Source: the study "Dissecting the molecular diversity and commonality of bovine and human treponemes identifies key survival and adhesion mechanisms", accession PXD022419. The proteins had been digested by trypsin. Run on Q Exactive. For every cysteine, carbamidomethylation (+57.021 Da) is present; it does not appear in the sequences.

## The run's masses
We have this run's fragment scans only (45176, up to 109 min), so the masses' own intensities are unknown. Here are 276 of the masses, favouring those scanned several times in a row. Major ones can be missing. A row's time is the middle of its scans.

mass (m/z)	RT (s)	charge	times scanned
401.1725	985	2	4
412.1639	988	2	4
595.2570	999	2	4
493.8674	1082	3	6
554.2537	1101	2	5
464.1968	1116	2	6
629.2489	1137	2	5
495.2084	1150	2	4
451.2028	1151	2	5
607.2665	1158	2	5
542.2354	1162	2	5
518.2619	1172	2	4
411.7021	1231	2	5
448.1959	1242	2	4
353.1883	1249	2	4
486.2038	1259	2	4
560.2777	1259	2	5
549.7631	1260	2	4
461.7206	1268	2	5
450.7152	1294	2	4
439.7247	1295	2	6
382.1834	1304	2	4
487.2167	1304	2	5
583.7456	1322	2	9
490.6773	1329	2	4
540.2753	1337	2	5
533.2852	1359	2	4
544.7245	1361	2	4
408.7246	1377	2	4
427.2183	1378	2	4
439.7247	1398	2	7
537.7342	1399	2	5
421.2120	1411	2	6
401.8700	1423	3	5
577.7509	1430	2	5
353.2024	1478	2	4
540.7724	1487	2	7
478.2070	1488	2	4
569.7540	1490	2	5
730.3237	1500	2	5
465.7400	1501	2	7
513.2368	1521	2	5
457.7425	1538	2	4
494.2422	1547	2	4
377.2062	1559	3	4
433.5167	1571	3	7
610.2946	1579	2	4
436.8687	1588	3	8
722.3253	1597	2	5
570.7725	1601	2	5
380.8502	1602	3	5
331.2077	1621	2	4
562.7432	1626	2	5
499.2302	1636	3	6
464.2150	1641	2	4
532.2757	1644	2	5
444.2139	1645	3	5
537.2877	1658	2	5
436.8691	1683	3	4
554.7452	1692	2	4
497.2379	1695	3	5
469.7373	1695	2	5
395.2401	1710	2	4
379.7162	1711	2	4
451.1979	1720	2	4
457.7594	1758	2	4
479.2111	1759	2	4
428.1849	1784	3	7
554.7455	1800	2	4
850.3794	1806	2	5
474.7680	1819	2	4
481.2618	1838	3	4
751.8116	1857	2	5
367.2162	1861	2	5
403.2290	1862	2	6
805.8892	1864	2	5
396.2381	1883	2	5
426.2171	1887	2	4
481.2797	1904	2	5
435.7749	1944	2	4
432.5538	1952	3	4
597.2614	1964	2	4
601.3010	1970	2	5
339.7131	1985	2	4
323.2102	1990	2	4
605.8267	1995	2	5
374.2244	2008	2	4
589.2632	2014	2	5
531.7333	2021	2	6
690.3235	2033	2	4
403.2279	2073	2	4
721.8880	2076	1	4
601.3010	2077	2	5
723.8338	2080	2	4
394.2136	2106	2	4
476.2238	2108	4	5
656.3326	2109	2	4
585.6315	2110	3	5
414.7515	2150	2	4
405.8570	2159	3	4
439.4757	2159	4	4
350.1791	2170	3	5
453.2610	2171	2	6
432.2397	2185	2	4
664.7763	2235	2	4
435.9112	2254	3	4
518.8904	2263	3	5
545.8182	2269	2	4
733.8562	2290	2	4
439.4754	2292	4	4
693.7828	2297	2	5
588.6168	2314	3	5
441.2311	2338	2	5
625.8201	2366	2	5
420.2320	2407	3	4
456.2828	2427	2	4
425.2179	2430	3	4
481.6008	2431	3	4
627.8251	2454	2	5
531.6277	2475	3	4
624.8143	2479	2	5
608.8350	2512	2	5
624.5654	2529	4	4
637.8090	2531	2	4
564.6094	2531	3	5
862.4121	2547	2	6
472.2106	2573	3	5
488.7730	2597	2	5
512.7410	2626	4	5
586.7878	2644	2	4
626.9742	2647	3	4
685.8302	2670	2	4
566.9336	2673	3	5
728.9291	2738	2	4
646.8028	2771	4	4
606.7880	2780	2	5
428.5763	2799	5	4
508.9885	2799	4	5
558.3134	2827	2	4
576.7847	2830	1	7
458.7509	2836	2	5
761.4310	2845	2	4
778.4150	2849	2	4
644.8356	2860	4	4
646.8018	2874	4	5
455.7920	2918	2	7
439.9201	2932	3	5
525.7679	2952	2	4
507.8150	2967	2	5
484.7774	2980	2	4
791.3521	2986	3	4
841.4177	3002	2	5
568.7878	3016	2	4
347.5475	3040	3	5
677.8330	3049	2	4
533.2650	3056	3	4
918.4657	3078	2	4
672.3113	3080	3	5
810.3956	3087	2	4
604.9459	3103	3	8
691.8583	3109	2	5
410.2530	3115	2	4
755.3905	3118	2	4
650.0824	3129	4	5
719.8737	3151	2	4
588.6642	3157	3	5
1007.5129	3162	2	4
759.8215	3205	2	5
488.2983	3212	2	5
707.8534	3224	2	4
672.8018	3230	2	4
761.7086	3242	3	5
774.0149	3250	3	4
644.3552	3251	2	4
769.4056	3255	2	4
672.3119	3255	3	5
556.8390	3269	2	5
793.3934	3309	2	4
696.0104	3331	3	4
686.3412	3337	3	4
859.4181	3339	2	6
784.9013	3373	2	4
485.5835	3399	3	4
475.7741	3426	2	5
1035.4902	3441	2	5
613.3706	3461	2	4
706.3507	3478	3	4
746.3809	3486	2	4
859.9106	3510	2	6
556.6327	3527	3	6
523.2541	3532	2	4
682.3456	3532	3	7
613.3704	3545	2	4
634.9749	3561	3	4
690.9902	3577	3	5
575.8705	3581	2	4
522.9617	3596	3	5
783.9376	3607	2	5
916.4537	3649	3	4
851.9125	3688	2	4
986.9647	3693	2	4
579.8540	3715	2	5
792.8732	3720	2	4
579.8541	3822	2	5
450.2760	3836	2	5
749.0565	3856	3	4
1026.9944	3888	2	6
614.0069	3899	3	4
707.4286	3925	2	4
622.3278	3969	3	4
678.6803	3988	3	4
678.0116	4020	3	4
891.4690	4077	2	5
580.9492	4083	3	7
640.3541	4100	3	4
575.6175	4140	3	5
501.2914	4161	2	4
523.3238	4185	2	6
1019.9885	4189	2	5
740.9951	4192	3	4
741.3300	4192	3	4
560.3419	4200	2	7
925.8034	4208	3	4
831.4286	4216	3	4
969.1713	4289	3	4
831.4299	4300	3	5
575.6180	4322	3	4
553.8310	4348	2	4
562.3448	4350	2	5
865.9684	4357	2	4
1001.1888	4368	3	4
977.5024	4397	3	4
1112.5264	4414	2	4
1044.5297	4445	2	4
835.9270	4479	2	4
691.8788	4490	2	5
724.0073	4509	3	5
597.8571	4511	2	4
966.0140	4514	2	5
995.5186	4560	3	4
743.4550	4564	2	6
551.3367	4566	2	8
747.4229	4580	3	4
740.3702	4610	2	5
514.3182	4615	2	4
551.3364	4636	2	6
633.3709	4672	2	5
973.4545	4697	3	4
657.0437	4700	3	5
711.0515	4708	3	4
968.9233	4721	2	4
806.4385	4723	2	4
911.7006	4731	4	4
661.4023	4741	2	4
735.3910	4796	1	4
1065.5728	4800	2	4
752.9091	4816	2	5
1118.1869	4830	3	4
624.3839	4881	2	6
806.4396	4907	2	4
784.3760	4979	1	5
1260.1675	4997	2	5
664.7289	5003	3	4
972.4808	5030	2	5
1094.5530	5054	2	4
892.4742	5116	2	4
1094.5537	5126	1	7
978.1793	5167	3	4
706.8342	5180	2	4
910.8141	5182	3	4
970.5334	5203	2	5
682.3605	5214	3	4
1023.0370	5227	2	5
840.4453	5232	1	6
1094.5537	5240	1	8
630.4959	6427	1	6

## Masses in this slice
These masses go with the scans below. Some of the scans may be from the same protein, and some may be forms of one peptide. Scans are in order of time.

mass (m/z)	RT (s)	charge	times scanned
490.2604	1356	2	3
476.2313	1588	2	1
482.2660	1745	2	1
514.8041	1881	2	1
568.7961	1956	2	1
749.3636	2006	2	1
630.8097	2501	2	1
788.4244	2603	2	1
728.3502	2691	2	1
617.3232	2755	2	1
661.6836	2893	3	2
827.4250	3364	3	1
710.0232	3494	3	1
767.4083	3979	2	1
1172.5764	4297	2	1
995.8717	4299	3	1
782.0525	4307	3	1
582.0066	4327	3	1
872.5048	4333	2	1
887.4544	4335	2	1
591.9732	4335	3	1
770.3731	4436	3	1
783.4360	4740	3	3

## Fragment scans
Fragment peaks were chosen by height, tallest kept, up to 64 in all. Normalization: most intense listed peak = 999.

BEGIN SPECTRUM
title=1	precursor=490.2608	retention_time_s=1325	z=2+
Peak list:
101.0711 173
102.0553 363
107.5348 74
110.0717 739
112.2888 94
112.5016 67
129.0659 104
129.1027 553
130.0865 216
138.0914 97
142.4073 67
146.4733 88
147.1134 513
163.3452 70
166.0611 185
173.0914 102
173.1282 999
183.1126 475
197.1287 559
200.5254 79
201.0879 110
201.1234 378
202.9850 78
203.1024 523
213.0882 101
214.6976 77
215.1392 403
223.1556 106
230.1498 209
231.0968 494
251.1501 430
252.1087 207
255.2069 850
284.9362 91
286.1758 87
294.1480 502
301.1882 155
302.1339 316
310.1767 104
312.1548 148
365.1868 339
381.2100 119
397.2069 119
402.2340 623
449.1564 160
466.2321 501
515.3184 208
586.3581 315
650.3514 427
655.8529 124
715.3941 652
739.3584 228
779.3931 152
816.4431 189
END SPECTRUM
Putative peptide: VTEALTAM[Oxidation]K 0.99
Fragment ions: 173.13 a2; 715.39 y7-CH4SO; 402.23 y4-CH4SO; 129.10 y1-H2O; 147.11 y1; 294.15 y2; 466.23 y4; 183.11 b2-H2O; 650.35 y6; 201.12 b2; 102.06 Imm-E; 365.19 y3; 302.13 internal TEA; 586.36 y6-CH4SO; 130.09 y1-NH3; 230.15 y2-CH4SO; 515.32 y5-CH4SO; 816.44 y8-CH4SO; 301.19 y3-CH4SO; 779.39 y7; 312.15 b3-H2O; 286.18 internal ALT

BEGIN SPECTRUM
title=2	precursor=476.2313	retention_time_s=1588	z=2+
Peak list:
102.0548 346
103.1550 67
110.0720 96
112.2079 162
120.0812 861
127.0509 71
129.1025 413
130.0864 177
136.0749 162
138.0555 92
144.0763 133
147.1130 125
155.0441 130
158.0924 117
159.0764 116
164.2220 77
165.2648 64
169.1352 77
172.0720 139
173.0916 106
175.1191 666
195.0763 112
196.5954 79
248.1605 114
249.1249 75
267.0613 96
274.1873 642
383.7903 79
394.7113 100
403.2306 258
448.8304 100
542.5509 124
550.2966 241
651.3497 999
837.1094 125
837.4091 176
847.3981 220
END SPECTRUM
Putative peptide: NGETFEVR 0.99
Fragment ions: 651.35 y5; 120.08 Imm-F; 175.12 y1; 274.19 y2; 102.05 Imm-E; 403.23 y3; 550.30 y4; 837.41 y7; 172.07 b2; 144.08 a2; 155.04 b2-NH3; 158.09 y1-NH3; 249.12 internal TF

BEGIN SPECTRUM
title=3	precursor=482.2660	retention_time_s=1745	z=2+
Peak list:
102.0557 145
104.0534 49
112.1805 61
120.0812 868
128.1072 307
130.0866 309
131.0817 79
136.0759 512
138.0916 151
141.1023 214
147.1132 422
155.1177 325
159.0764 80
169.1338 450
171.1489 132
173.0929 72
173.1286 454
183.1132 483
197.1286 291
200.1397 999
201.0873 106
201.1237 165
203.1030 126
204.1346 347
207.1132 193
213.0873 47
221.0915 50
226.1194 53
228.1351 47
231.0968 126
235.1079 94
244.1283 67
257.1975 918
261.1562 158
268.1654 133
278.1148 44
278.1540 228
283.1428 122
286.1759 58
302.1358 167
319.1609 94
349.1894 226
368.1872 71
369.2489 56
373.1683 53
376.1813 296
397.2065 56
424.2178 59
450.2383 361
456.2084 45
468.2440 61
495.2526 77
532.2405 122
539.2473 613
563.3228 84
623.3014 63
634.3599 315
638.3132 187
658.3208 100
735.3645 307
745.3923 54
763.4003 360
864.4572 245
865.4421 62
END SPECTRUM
Against scan 1, the neutral mass is about 15.99 Da lighter. Shared peaks include scan 1's b2 and y1. Moved by the same mass: scan 1's y2 to 278.15, y3 to 349.19, y4 to 450.24, y6 to 634.36, y7 to 763.40.
Putative peptide: VTEALTAMK 0.99
Fragment ions: 183.11 b2-H2O; 173.13 a2; 147.11 y1; 450.24 y4; 763.40 y7; 634.36 y6; 130.09 y1-NH3; 864.46 y8; 278.15 y2; 349.19 y3; 302.14 internal TEA; 201.12 b2; 102.06 Imm-E; 268.17 internal ALT-H2O; 563.32 y5; 424.22 y8-NH3(2+); 286.18 internal ALT; 745.39 y7-H2O; 104.05 Imm-M

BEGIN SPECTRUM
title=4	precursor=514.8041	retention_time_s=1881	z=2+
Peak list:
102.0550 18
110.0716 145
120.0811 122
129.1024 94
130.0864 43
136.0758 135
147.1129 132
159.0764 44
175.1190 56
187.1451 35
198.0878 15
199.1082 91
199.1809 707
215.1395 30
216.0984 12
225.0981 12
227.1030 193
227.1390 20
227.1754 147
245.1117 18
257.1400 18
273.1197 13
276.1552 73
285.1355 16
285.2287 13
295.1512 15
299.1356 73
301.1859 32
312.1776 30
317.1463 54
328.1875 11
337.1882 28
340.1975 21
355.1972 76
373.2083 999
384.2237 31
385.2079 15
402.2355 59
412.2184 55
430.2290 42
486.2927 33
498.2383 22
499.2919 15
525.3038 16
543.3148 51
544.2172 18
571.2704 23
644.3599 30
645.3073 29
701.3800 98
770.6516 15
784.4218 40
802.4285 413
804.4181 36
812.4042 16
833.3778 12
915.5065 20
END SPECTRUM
Putative peptide: IITGTGLPEK 0.99
Fragment ions: 373.21 y3; 199.18 a2; 802.43 y8; 227.10 internal PE; 227.18 b2; 147.11 y1; 701.38 y7; 129.10 y1-H2O; 199.11 internal PE-CO; 355.20 y3-H2O; 276.16 y2; 317.15 internal TGTG; 543.31 b6; 159.08 internal TG; 130.09 y1-NH3; 784.42 y8-H2O; 187.15 internal IT-CO; 486.29 b5; 215.14 internal IT; 644.36 y6; 915.51 y9; 102.06 Imm-E; 525.30 b6-H2O; 198.09 internal GTG-H2O; 216.10 internal GTG

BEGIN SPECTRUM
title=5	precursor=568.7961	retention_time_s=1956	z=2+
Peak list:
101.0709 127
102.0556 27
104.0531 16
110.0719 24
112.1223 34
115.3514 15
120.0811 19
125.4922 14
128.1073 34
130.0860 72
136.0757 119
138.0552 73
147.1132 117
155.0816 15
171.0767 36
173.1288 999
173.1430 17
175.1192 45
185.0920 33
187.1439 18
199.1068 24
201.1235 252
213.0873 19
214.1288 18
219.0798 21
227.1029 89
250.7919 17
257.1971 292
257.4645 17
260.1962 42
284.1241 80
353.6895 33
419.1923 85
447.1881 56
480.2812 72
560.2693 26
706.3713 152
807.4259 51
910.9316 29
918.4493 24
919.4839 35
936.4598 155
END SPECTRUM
Putative peptide: TVETPEGYIK 0.99
Fragment ions: 173.13 a2; 201.12 b2; 936.46 y8; 706.37 y6; 136.08 Imm-Y; 147.11 y1; 227.10 internal PE; 284.12 internal PEG; 130.09 y1-NH3; 480.28 y4; 447.19 internal PEGY; 807.43 y7; 260.20 y2; 353.69 y6(2+); 102.06 Imm-E; 560.27 internal PEGYI; 918.45 y8-H2O; 199.11 internal TP

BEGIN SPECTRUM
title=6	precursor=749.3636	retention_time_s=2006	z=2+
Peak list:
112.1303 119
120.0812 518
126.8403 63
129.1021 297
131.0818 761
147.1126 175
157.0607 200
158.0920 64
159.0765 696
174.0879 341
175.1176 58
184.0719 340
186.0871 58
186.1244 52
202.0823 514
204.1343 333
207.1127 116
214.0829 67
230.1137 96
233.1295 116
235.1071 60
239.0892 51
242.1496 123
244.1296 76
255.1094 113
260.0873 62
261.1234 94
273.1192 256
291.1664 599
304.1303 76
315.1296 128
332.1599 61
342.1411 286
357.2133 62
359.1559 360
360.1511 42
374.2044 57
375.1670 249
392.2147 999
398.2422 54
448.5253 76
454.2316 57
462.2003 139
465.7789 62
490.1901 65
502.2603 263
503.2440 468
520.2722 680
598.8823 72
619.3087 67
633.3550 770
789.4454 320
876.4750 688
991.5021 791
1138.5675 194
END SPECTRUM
Putative peptide: SANSFDSGVIQTSGK 0.99
Fragment ions: 392.21 y4; 991.50 y10; 633.36 y6; 131.08 a2; 159.08 b2; 876.48 y9; 520.27 y5; 291.17 y3; 120.08 Imm-F; 202.08 internal NS; 503.24 y5-NH3; 359.16 internal DSGV; 174.09 internal NS-CO; 184.07 internal NS-H2O; 204.13 y2; 789.45 y8; 129.10 y1-H2O; 342.14 b4-H2O; 502.26 y5-H2O; 273.12 b3; 1138.57 y11; 147.11 y1; 242.15 internal IQ; 207.11 internal SF-CO; 255.11 b3-H2O; 230.11 internal QT; 244.13 internal SGV; 490.19 b5-NH3; 158.09 internal AN-CO; 260.09 internal DSG; 357.21 internal SGVI; 235.11 internal SF; 186.09 internal AN; 374.20 y4-H2O; 398.24 internal GVIQ; 186.12 y2-H2O; 360.15 b4

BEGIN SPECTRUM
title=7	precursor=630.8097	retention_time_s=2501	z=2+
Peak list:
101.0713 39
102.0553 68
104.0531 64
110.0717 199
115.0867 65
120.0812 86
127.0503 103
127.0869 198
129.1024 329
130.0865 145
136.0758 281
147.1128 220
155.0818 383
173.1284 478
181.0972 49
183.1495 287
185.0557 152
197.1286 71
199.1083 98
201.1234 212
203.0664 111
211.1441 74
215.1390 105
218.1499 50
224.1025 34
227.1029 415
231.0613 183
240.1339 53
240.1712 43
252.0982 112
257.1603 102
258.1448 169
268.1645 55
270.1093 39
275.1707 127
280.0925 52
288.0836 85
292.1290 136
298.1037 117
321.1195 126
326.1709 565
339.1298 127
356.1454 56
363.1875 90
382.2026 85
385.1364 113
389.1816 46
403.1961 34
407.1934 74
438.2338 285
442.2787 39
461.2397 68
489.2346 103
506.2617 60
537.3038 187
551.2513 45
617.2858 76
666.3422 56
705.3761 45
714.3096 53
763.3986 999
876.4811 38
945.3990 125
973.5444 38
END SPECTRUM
Putative peptide: DDGPLPEVYQK 0.99
Fragment ions: 763.40 y6; 326.17 internal PEV; 129.10 y1-H2O; 438.23 y3; 136.08 Imm-Y; 147.11 y1; 537.30 y4; 231.06 b2; 258.14 y2-NH3; 130.09 y1-NH3; 275.17 y2; 385.14 b4; 203.07 a2; 489.23 internal PEVY; 257.16 y2-H2O; 288.08 b3; 382.20 y6(2+); 102.06 Imm-E; 666.34 y5; 268.16 internal GPL; 101.07 Imm-Q; 270.11 internal DGP; 973.54 y8; 876.48 y7

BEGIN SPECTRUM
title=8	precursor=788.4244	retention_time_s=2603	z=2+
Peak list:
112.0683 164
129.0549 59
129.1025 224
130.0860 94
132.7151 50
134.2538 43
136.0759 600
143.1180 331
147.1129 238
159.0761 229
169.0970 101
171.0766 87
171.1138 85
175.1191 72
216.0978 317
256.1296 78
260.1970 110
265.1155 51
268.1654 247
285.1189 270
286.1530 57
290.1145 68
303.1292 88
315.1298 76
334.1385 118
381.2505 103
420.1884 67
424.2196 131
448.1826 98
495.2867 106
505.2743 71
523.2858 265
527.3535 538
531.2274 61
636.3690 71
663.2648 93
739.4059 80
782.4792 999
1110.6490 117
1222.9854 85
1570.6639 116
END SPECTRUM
Putative peptide: TGGSYTGGLPGTPAVIK 0.99
Fragment ions: 782.48 y8; 136.08 Imm-Y; 527.35 y5; 143.12 internal GL-CO; 216.10 b3; 285.12 b4-H2O; 523.29 internal PGTPAV; 268.17 internal GLP; 147.11 y1; 159.08 b2; 129.10 y1-H2O; 424.22 internal PGTPA; 1110.65 y12; 260.20 y2; 381.25 internal PAVI; 169.10 internal PA; 448.18 b5-H2O; 130.09 y1-NH3; 303.13 b4; 171.11 internal GL; 256.13 internal PGT; 265.12 internal YT

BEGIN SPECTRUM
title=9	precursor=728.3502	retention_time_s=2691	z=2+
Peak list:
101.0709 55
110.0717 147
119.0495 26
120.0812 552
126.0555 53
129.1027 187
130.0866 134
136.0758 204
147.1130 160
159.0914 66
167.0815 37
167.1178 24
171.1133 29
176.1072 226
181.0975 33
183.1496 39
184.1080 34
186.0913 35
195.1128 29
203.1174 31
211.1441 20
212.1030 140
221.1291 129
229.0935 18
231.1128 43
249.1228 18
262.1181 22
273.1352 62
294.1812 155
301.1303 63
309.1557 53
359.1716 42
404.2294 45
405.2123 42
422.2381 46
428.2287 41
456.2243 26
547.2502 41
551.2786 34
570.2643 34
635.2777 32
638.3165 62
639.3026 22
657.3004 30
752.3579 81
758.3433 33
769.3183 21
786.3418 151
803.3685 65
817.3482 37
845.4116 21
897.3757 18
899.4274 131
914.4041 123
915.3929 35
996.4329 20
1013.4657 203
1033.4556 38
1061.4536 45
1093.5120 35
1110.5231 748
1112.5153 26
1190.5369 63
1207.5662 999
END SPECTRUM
Putative peptide: FTPPNFNSEQFK 0.99
Fragment ions: 1207.57 y10; 1110.52 y9; 120.08 Imm-F; 1013.47 y8; 129.10 y1-H2O; 147.11 y1; 294.18 y2; 212.10 internal PN; 130.09 y1-NH3; 899.43 y7; 221.13 a2; 752.36 y6; 1190.54 y10-NH3; 638.32 y5; 101.07 Imm-Q; 309.16 internal PPN; 422.24 y3; 404.23 y3-H2O; 231.11 b2-H2O; 359.17 internal PNF; 405.21 y3-NH3; 547.25 y9-NH3(2+); 1093.51 y9-NH3; 184.11 internal PN-CO; 551.28 y4; 570.26 internal PPNFN; 657.30 internal PPNFNS; 195.11 internal PP; 456.22 internal PPNF; 167.12 internal PP-CO; 262.12 internal NF; 996.43 y8-NH3; 249.12 b2

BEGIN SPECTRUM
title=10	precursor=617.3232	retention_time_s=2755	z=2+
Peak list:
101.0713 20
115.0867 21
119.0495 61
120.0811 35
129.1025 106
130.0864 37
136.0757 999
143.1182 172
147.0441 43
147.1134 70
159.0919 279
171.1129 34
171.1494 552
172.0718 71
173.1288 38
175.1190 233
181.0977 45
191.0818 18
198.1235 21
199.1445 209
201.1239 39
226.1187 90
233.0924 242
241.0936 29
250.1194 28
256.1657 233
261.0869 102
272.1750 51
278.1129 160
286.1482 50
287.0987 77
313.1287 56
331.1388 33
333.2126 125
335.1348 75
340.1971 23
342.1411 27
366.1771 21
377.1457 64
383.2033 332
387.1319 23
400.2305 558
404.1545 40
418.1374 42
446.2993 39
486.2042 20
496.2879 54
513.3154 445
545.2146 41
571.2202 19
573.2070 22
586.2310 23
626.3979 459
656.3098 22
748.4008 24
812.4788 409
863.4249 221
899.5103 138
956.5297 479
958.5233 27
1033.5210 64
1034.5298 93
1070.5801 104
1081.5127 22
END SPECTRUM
Putative peptide: YNGSWILPQR 0.99
Fragment ions: 136.08 Imm-Y; 400.23 y3; 956.53 y8; 626.40 y5; 513.32 y4; 812.48 y6; 383.20 y3-NH3; 159.09 Imm-W; 175.12 y1; 278.11 b2; 899.51 y7; 1070.58 y9; 261.09 b2-NH3; 226.12 internal PQ; 335.13 b3; 172.07 internal NG; 313.13 internal GSW-H2O; 496.29 y4-NH3; 286.15 y2-NH3; 404.15 b4-H2O; 331.14 internal GSW; 250.12 a2; 198.12 internal PQ-CO; 101.07 Imm-Q

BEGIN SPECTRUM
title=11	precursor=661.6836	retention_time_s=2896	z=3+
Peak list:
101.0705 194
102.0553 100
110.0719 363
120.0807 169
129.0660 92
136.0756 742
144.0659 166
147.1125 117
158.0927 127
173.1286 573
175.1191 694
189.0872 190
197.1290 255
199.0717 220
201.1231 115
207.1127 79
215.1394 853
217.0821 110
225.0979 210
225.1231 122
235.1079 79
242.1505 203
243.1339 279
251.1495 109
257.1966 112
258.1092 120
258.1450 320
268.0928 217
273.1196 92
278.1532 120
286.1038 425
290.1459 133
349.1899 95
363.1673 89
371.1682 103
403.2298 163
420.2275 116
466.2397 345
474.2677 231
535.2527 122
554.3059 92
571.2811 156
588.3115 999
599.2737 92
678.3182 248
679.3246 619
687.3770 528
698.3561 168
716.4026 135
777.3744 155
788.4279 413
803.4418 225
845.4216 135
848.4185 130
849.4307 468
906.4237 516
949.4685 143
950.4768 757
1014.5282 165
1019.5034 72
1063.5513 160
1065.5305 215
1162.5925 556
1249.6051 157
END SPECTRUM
Putative peptide: ELLQIHSPGGYTVNAIDR 0.99
Fragment ions: 588.31 y5; 215.14 a2; 136.08 Imm-Y; 175.12 y1; 173.13 internal TV-CO; 1162.59 y11; 687.38 y6; 788.43 y7; 110.07 Imm-H; 466.24 internal QIHS; 243.13 b2; 474.27 y4; 803.44 b7-H2O; 1065.53 y10; 225.10 internal HS; 242.15 internal LQ; 101.07 Imm-Q; 1014.53 b10-H2O; 403.23 y3; 1249.61 y12; 571.28 y5-NH3; 716.40 b6-H2O; 290.15 y2; 158.09 y1-NH3; 225.12 b2-H2O; 201.12 internal TV; 251.15 internal IH; 102.06 a1; 273.12 y2-NH3

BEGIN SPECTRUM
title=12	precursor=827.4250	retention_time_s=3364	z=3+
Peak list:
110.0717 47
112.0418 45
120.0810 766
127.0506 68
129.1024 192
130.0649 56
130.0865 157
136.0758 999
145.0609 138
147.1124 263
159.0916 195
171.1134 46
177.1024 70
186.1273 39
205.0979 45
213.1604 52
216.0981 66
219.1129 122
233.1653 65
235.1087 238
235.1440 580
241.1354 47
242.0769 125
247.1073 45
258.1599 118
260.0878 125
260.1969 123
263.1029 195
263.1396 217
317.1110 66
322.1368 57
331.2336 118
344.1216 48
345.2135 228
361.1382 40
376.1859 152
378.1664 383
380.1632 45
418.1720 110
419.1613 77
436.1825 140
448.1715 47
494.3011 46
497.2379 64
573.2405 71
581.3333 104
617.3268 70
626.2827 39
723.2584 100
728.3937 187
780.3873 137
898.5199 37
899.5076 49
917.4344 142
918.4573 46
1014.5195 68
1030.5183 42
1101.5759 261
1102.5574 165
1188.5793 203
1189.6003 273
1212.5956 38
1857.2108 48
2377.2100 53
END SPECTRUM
Putative peptide: YVDFIVANTDLQALHYSNAPTK 0.90
Fragment ions: 136.08 Imm-Y; 120.08 Imm-F; 235.14 a2; 378.17 b3; 147.11 y1; 1101.58 y10; 235.11 internal DF-CO; 345.21 y3; 263.14 b2; 263.10 internal DF; 129.10 y1-H2O; 130.09 y1-NH3; 376.19 internal DFI; 917.43 y8; 436.18 internal YSNA; 780.39 y7; 617.33 y6; 216.10 internal NT; 213.16 internal IV; 110.07 Imm-H; 171.11 internal VA; 1030.52 y9; 1212.60 y11-NH3
Likely also present: GSDGFSSDAVFSYAIK, 2+, precursor 825.89. Ions: 145.06 b2; 260.09 b3; 260.20 y2; 317.11 b4; 331.23 y3; 494.30 y4; 581.33 y5; 728.39 y6

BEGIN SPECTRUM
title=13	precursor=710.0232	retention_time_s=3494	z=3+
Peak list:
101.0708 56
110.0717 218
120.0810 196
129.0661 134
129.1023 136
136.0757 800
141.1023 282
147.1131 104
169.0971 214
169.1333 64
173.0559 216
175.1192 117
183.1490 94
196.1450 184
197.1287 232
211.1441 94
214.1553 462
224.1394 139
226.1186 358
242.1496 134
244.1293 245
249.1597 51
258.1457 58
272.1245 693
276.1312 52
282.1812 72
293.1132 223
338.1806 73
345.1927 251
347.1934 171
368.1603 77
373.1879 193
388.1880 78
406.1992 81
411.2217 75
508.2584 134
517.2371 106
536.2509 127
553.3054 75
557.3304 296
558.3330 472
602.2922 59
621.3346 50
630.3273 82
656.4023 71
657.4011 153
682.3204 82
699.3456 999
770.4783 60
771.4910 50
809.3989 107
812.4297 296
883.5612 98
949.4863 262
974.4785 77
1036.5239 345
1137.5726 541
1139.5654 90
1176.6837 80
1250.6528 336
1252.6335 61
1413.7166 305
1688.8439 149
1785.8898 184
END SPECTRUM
Putative peptide: DGVAPAGFYLTSHLPTYYR 0.99
Fragment ions: 699.35 y5; 136.08 Imm-Y; 272.12 b3; 1137.57 y9; 226.12 internal PAG; 1036.52 y8; 1250.65 y10; 1413.72 y11; 812.43 y6; 141.10 internal AP-CO; 949.49 y7; 244.13 a3; 110.07 Imm-H; 173.06 b2; 169.10 internal AP; 120.08 Imm-F; 373.19 internal PAGF; 1785.89 y15; 1688.84 y14; 129.07 internal AG; 536.25 internal PAGFY; 175.12 y1; 809.40 y13(2+); 183.15 internal LP-CO; 211.14 internal LP; 682.32 y5-NH3; 368.16 internal GFY; 338.18 y2; 602.29 y4; 101.07 internal AG-CO

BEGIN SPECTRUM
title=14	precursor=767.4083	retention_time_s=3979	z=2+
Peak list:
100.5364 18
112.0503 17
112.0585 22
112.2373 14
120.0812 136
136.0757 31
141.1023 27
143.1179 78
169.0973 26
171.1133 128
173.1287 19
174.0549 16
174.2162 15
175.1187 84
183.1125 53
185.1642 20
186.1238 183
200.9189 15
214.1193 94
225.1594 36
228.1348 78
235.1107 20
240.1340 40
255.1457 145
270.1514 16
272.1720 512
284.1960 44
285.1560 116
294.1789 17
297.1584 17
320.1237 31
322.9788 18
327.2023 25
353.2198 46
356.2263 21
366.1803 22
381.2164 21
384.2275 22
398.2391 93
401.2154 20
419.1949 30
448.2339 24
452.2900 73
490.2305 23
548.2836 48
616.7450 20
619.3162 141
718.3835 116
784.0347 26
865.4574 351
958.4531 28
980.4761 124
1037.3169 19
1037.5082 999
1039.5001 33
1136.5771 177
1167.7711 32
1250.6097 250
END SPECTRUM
Putative peptide: LGINVGDFVAFEPR 0.99
Fragment ions: 1037.51 y9; 272.17 y2; 865.46 y7; 1250.61 y11; 186.12 internal NV-CO; 1136.58 y10; 255.15 y2-NH3; 619.32 y5; 120.08 Imm-F; 171.11 b2; 980.48 y8; 285.16 internal GIN; 718.38 y6; 214.12 internal NV; 398.24 b4; 175.12 y1; 228.13 internal IN; 143.12 a2; 548.28 y4; 284.20 b3; 320.12 internal GDF; 419.19 internal VGDF; 327.20 internal INV; 381.22 b4-NH3; 401.22 y3

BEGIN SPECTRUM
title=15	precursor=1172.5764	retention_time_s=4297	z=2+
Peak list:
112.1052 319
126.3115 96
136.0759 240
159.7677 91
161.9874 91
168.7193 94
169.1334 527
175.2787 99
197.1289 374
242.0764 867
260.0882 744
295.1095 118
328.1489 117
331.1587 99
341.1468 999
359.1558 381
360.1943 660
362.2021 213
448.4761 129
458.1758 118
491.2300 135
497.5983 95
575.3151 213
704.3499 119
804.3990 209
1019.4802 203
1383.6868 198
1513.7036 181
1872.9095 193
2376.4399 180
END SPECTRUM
Putative peptide: DGSVLPVYMYTVDVTENVTNK 0.90
Fragment ions: 341.15 b4-H2O; 242.08 b3-H2O; 260.09 b3; 169.13 internal PV-CO; 359.16 b4; 197.13 internal PV; 136.08 Imm-Y; 362.20 y3; 575.32 y5; 1019.48 y9; 1872.91 y16; 1513.70 y13; 491.23 internal PVYM; 704.35 y6; 295.11 internal YM; 458.18 internal YMY; 331.16 a4

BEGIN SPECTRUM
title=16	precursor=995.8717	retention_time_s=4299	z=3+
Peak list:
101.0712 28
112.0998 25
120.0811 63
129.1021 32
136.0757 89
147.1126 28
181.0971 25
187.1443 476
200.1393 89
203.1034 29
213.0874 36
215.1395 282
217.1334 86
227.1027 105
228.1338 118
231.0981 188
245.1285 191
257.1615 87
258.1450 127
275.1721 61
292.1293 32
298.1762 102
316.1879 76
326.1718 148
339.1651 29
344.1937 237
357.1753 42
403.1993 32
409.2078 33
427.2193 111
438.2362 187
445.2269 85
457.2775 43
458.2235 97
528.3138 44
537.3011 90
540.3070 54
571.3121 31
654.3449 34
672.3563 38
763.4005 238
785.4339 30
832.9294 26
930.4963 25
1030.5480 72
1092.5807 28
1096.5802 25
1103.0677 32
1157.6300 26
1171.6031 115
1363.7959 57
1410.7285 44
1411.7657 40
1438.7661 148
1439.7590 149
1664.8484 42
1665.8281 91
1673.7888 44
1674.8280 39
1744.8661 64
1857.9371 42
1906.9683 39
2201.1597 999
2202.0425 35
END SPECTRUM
Compared with scan 7, the neutral mass is about 1724.99 Da heavier. Shared peaks include scan 7's y1, y2, y3, y4 and y6.
Putative peptide: TLTELNIPFVLAGSIRDDGPLPEVYQK 0.99
Fragment ions: 2201.16 y20; 187.14 a2; 215.14 b2; 763.40 y6; 245.13 internal PF; 231.10 internal TE; 438.24 y3; 1439.76 b14-NH3; 1438.77 b14-H2O; 326.17 internal PEV; 258.15 y2-NH3; 228.13 internal LN; 427.22 b4-H2O; 227.10 internal PE; 298.18 b3-H2O; 458.22 internal TELN; 537.30 y4; 136.08 Imm-Y; 200.14 internal LN-CO; 257.16 y2-H2O; 217.13 internal PF-CO; 445.23 b4; 316.19 b3; 1030.55 y9; 1744.87 y16; 120.08 Imm-F; 275.17 y2; 540.31 b5-H2O; 528.31 internal PFVLA; 457.28 internal IPFV; 357.18 internal ELN; 1857.94 y17; 672.36 b6; 213.09 internal TE-H2O; 654.34 b6-H2O; 292.13 internal YQ; 129.10 y1-H2O; 785.43 b7; 203.10 internal TE-CO; 339.17 internal ELN-H2O; 1092.58 y20-NH3(2+); 101.07 Imm-Q; 147.11 y1; 1157.63 y21(2+)

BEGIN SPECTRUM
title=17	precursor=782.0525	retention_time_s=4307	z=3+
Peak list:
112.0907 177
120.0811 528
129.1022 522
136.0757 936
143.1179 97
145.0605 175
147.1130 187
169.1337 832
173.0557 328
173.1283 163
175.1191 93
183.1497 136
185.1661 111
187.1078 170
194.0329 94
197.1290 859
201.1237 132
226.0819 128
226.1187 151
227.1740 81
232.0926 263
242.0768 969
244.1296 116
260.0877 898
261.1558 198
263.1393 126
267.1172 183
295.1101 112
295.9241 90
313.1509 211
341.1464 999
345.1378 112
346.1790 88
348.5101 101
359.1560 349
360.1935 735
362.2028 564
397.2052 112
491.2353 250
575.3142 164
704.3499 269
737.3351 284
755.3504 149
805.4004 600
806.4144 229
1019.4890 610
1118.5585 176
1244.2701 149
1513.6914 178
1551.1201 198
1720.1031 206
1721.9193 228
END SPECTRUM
Same neutral mass as scan 15, in a different charge state and at about the same time. Recurring here: that scan's b3, b4, y3, y5, y6 and y9.
Putative peptide: DGSVLPVYMYTVDVTENVTNK 0.99
Fragment ions: 341.15 b4-H2O; 242.08 b3-H2O; 136.08 Imm-Y; 260.09 b3; 197.13 internal PV; 169.13 internal PV-CO; 360.19 internal PVY; 1019.49 y9; 805.40 y7; 362.20 y3; 129.10 y1-H2O; 359.16 b4; 173.06 b2; 704.35 y6; 232.09 a3; 491.24 internal PVYM; 261.16 y2; 147.11 y1; 267.12 internal YM-CO; 1118.56 y10; 145.06 a2; 187.11 internal SV; 575.31 y5; 173.13 internal TV-CO; 201.12 internal TV; 263.14 internal VY; 244.13 y2-NH3; 295.11 internal YM; 345.14 internal TEN

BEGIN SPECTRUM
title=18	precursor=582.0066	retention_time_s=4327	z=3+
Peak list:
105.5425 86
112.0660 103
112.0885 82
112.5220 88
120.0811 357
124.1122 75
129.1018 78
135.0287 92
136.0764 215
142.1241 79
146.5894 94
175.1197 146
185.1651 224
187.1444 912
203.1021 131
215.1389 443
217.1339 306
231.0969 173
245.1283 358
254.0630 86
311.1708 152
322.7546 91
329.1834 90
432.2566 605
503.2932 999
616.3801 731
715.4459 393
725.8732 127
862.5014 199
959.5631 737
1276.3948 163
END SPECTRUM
Putative peptide: TLTELNIPFVLAGSIR 0.99
Fragment ions: 503.29 y5; 187.14 a2; 959.56 y9; 616.38 y6; 432.26 y4; 215.14 b2; 715.45 y7; 245.13 internal PF; 120.08 Imm-F; 217.13 internal PF-CO; 862.50 y8; 231.10 internal TE; 175.12 y1; 203.10 internal TE-CO; 329.18 internal LAGS

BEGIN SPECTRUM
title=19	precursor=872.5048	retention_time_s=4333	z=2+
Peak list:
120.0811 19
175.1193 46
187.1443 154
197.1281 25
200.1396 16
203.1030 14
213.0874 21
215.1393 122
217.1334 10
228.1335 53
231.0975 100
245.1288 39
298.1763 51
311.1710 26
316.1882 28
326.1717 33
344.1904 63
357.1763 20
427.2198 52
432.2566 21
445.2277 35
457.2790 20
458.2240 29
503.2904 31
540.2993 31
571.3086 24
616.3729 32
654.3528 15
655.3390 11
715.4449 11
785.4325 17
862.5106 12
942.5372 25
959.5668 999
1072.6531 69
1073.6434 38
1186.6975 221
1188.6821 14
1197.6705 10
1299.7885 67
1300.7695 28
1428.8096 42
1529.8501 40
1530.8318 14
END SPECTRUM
The same neutral mass as scan 18, at another charge and at about the same time. Shared peaks include that scan's b2, y1, y4, y5, y6, y7, y8 and y9.
Putative peptide: TLTELNIPFVLAGSIR 0.99
Fragment ions: 959.57 y9; 1186.70 y11; 187.14 a2; 215.14 b2; 231.10 internal TE; 1072.65 y10; 1299.79 y12; 228.13 internal LN; 427.22 b4-H2O; 298.18 b3-H2O; 175.12 y1; 1428.81 y13; 1529.85 y14; 245.13 internal PF; 445.23 b4; 616.37 y6; 540.30 b5-H2O; 503.29 y5; 458.22 internal TELN; 316.19 b3; 197.13 b2-H2O; 942.54 y9-NH3; 432.26 y4; 213.09 internal TE-H2O; 357.18 internal ELN; 457.28 internal IPFV; 120.08 Imm-F; 785.43 b7; 200.14 internal LN-CO; 654.35 b6-H2O; 203.10 internal TE-CO; 862.51 y8; 655.34 b6-NH3; 715.44 y7; 217.13 internal PF-CO

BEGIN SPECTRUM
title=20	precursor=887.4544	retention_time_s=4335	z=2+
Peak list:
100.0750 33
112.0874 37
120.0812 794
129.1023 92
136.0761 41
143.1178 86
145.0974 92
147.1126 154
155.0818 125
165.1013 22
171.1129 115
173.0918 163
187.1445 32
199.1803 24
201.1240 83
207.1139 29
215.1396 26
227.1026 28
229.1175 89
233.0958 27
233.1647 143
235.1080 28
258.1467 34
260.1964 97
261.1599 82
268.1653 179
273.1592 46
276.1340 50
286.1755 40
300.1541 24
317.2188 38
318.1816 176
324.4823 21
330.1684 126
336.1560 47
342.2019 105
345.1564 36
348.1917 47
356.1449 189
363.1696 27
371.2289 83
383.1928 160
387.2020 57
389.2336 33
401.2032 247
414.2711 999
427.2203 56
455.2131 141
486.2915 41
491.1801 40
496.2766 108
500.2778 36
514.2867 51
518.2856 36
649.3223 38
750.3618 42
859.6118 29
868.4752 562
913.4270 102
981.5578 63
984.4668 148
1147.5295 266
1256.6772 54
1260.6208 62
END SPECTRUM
Putative peptide: ATIDLIYAYTMEELK 0.99
Fragment ions: 1147.53 y9; 401.20 b4; 268.17 b3-H2O; 173.09 b2; 383.19 b4-H2O; 147.11 y1; 984.47 y8; 330.17 internal TID; 155.08 b2-H2O; 496.28 b5-H2O; 342.20 internal IDL; 913.43 y7; 260.20 y2; 145.10 a2; 129.10 y1-H2O; 371.23 y3-H2O; 1260.62 y10; 514.29 b5; 336.16 internal AYT; 348.19 internal IYA; 750.36 y6; 486.29 a5; 136.08 Imm-Y; 286.18 b3; 491.18 internal TMEE; 649.32 y5; 518.29 y4; 500.28 y4-H2O; 389.23 y3
Likely also present: GIFLSFQIPEEVPGLK, 2+, precursor 887.49. Ions: 171.11 b2; 317.22 y3; 318.18 b3; 414.27 y4; 868.48 y8; 981.56 y9

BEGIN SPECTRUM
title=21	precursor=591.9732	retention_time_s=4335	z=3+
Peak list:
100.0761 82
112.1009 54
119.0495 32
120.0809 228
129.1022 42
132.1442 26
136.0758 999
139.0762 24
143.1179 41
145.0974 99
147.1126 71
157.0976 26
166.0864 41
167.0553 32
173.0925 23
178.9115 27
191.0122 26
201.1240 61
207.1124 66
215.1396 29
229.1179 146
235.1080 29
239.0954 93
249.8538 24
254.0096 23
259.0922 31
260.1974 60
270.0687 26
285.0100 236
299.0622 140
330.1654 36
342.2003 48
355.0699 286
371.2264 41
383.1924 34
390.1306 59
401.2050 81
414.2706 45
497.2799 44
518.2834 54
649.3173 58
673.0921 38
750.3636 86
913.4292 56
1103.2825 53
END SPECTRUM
Same neutral mass as scan 20, in a different charge state and at about the same time. Recurring here: scan 20's b2, b4, y1, y2, y4, y5, y6 and y7.
Putative peptide: ATIDLIYAYTMEELK 0.99
Fragment ions: 136.08 Imm-Y; 229.12 internal ID; 145.10 a2; 750.36 y6; 401.21 b4; 147.11 y1; 207.11 internal YA-CO; 201.12 internal ID-CO; 260.20 y2; 390.13 internal MEE; 649.32 y5; 913.43 y7; 518.28 y4; 342.20 internal IDL; 129.10 y1-H2O; 371.23 y3-H2O; 330.17 internal TID; 383.19 b4-H2O; 259.09 internal EE; 215.14 internal TI; 235.11 internal YA; 173.09 b2

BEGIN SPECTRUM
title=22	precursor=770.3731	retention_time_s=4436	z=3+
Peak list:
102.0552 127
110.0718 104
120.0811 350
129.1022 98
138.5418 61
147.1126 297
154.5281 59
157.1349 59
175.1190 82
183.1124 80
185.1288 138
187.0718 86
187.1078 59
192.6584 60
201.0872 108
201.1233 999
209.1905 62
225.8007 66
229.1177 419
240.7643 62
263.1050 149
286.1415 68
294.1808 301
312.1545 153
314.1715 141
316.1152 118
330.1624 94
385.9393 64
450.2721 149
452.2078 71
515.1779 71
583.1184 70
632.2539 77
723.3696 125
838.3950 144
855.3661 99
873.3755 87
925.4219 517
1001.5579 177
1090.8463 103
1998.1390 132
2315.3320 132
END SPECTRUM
Putative peptide: DLTEGEEVVIAEVSDGSEGVFK 0.90
Fragment ions: 201.12 a2; 925.42 y9; 229.12 b2; 120.08 Imm-F; 294.18 y2; 147.11 y1; 312.15 b3-H2O; 450.27 y4; 838.40 y8; 314.17 internal IAE; 185.13 internal IA; 102.06 Imm-E; 723.37 y7; 316.12 internal EGE; 201.09 internal AE; 855.37 b8-H2O; 129.10 y1-H2O; 330.16 b3; 873.38 b8; 187.07 internal EG; 286.14 internal EGV; 157.13 internal IA-CO; 187.11 internal VS

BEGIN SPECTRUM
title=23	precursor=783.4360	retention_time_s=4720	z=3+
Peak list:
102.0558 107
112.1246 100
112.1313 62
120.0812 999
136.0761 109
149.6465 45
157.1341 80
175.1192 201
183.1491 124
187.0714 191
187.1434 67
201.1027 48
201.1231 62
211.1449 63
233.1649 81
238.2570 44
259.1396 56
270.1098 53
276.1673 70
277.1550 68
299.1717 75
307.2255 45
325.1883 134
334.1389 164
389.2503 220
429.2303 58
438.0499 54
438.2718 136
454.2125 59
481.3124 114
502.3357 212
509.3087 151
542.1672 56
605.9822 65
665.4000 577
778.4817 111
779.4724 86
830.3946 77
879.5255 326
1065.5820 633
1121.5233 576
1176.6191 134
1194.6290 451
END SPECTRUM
Putative peptide: LAPIGGIAFNSIEGETLYIITR 0.90
Fragment ions: 120.08 Imm-F; 1065.58 y9; 665.40 y5; 1194.63 y10; 879.53 y7; 389.25 y3; 502.34 y4; 175.12 y1; 187.07 internal EG; 509.31 b6; 438.27 internal PIGGI; 325.19 internal PIGG; 1176.62 y10-H2O; 183.15 internal PI-CO; 481.31 a6; 778.48 y6; 136.08 Imm-Y; 102.06 Imm-E; 157.13 a2; 299.17 internal GGIA; 276.17 y2; 277.16 internal LY; 211.14 internal PI; 201.12 internal SI; 259.14 y2-NH3

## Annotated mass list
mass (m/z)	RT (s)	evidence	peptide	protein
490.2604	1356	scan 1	VTEALTAM[Oxidation]K	Arginine dihydrolase ArgZ/ArgE-like C-terminal second subdomain domain-containing protein (S5ZSD7)
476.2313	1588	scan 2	NGETFEVR	yhfE
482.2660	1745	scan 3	VTEALTAMK	Arginine dihydrolase ArgZ/ArgE-like C-terminal second subdomain domain-containing protein (S5ZSD7)
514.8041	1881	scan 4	IITGTGLPEK	yhfE
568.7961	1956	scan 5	TVETPEGYIK	yhfE
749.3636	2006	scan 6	SANSFDSGVIQTSGK	Arginine dihydrolase ArgZ/ArgE-like C-terminal second subdomain domain-containing protein (S5ZSD7)
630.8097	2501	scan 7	DDGPLPEVYQK	Arginine dihydrolase ArgZ/ArgE-like C-terminal second subdomain domain-containing protein (S5ZSD7)
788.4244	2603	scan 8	TGGSYTGGLPGTPAVIK	Cell division protein FtsZ (S5ZPR1)
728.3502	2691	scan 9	FTPPNFNSEQFK	Arginine dihydrolase ArgZ/ArgE-like C-terminal second subdomain domain-containing protein (S5ZSD7)
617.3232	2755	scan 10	YNGSWILPQR	Arginine dihydrolase ArgZ/ArgE-like C-terminal second subdomain domain-containing protein (S5ZSD7)
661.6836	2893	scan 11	ELLQIHSPGGYTVNAIDR	yhfE
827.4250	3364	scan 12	YVDFIVANTDLQALHYSNAPTK	Cell division protein FtsZ (S5ZPR1)
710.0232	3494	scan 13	DGVAPAGFYLTSHLPTYYR	Arginine dihydrolase ArgZ/ArgE-like C-terminal second subdomain domain-containing protein (S5ZSD7)
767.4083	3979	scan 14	LGINVGDFVAFEPR	yhfE
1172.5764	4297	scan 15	DGSVLPVYMYTVDVTENVTNK	Arginine dihydrolase ArgZ/ArgE-like C-terminal second subdomain domain-containing protein (S5ZSD7)
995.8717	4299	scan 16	TLTELNIPFVLAGSIRDDGPLPEVYQK	Arginine dihydrolase ArgZ/ArgE-like C-terminal second subdomain domain-containing protein (S5ZSD7)
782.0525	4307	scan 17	DGSVLPVYMYTVDVTENVTNK	Arginine dihydrolase ArgZ/ArgE-like C-terminal second subdomain domain-containing protein (S5ZSD7)
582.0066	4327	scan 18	TLTELNIPFVLAGSIR	Arginine dihydrolase ArgZ/ArgE-like C-terminal second subdomain domain-containing protein (S5ZSD7)
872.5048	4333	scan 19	TLTELNIPFVLAGSIR	Arginine dihydrolase ArgZ/ArgE-like C-terminal second subdomain domain-containing protein (S5ZSD7)
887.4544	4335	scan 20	ATIDLIYAYTMEELK	yhfE
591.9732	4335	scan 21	ATIDLIYAYTMEELK	yhfE
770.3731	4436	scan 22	DLTEGEEVVIAEVSDGSEGVFK	Arginine dihydrolase ArgZ/ArgE-like C-terminal second subdomain domain-containing protein (S5ZSD7)
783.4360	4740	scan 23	LAPIGGIAFNSIEGETLYIITR	yhfE

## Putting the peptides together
- Scans 1, 3, 6, 7, 9, 10, 13, 15, 16, 17, 18, 19 and 22: 10 peptides of Arginine dihydrolase ArgZ/ArgE-like C-terminal second subdomain domain-containing protein (TPE_0504, S5ZSD7, Treponema pedis). These scans cover residues 8-19, 32-60, 81-117, 240-275 and 308-328 of its 363 residues.
- Scans 2, 4, 5, 11, 14, 20, 21 and 23: 7 peptides of Peptidase M42 family protein (yhfE, S5ZY72, Treponema pedis). These scans cover residues 45-62, 119-140, 144-153, 168-175, 189-212 and 363-377 of its 379 residues.
- Scans 8 and 12: 2 peptides of Cell division protein FtsZ (sZ, S5ZPR1, Treponema pedis). These scans cover residues 21-37 and 59-80 of its 448 residues.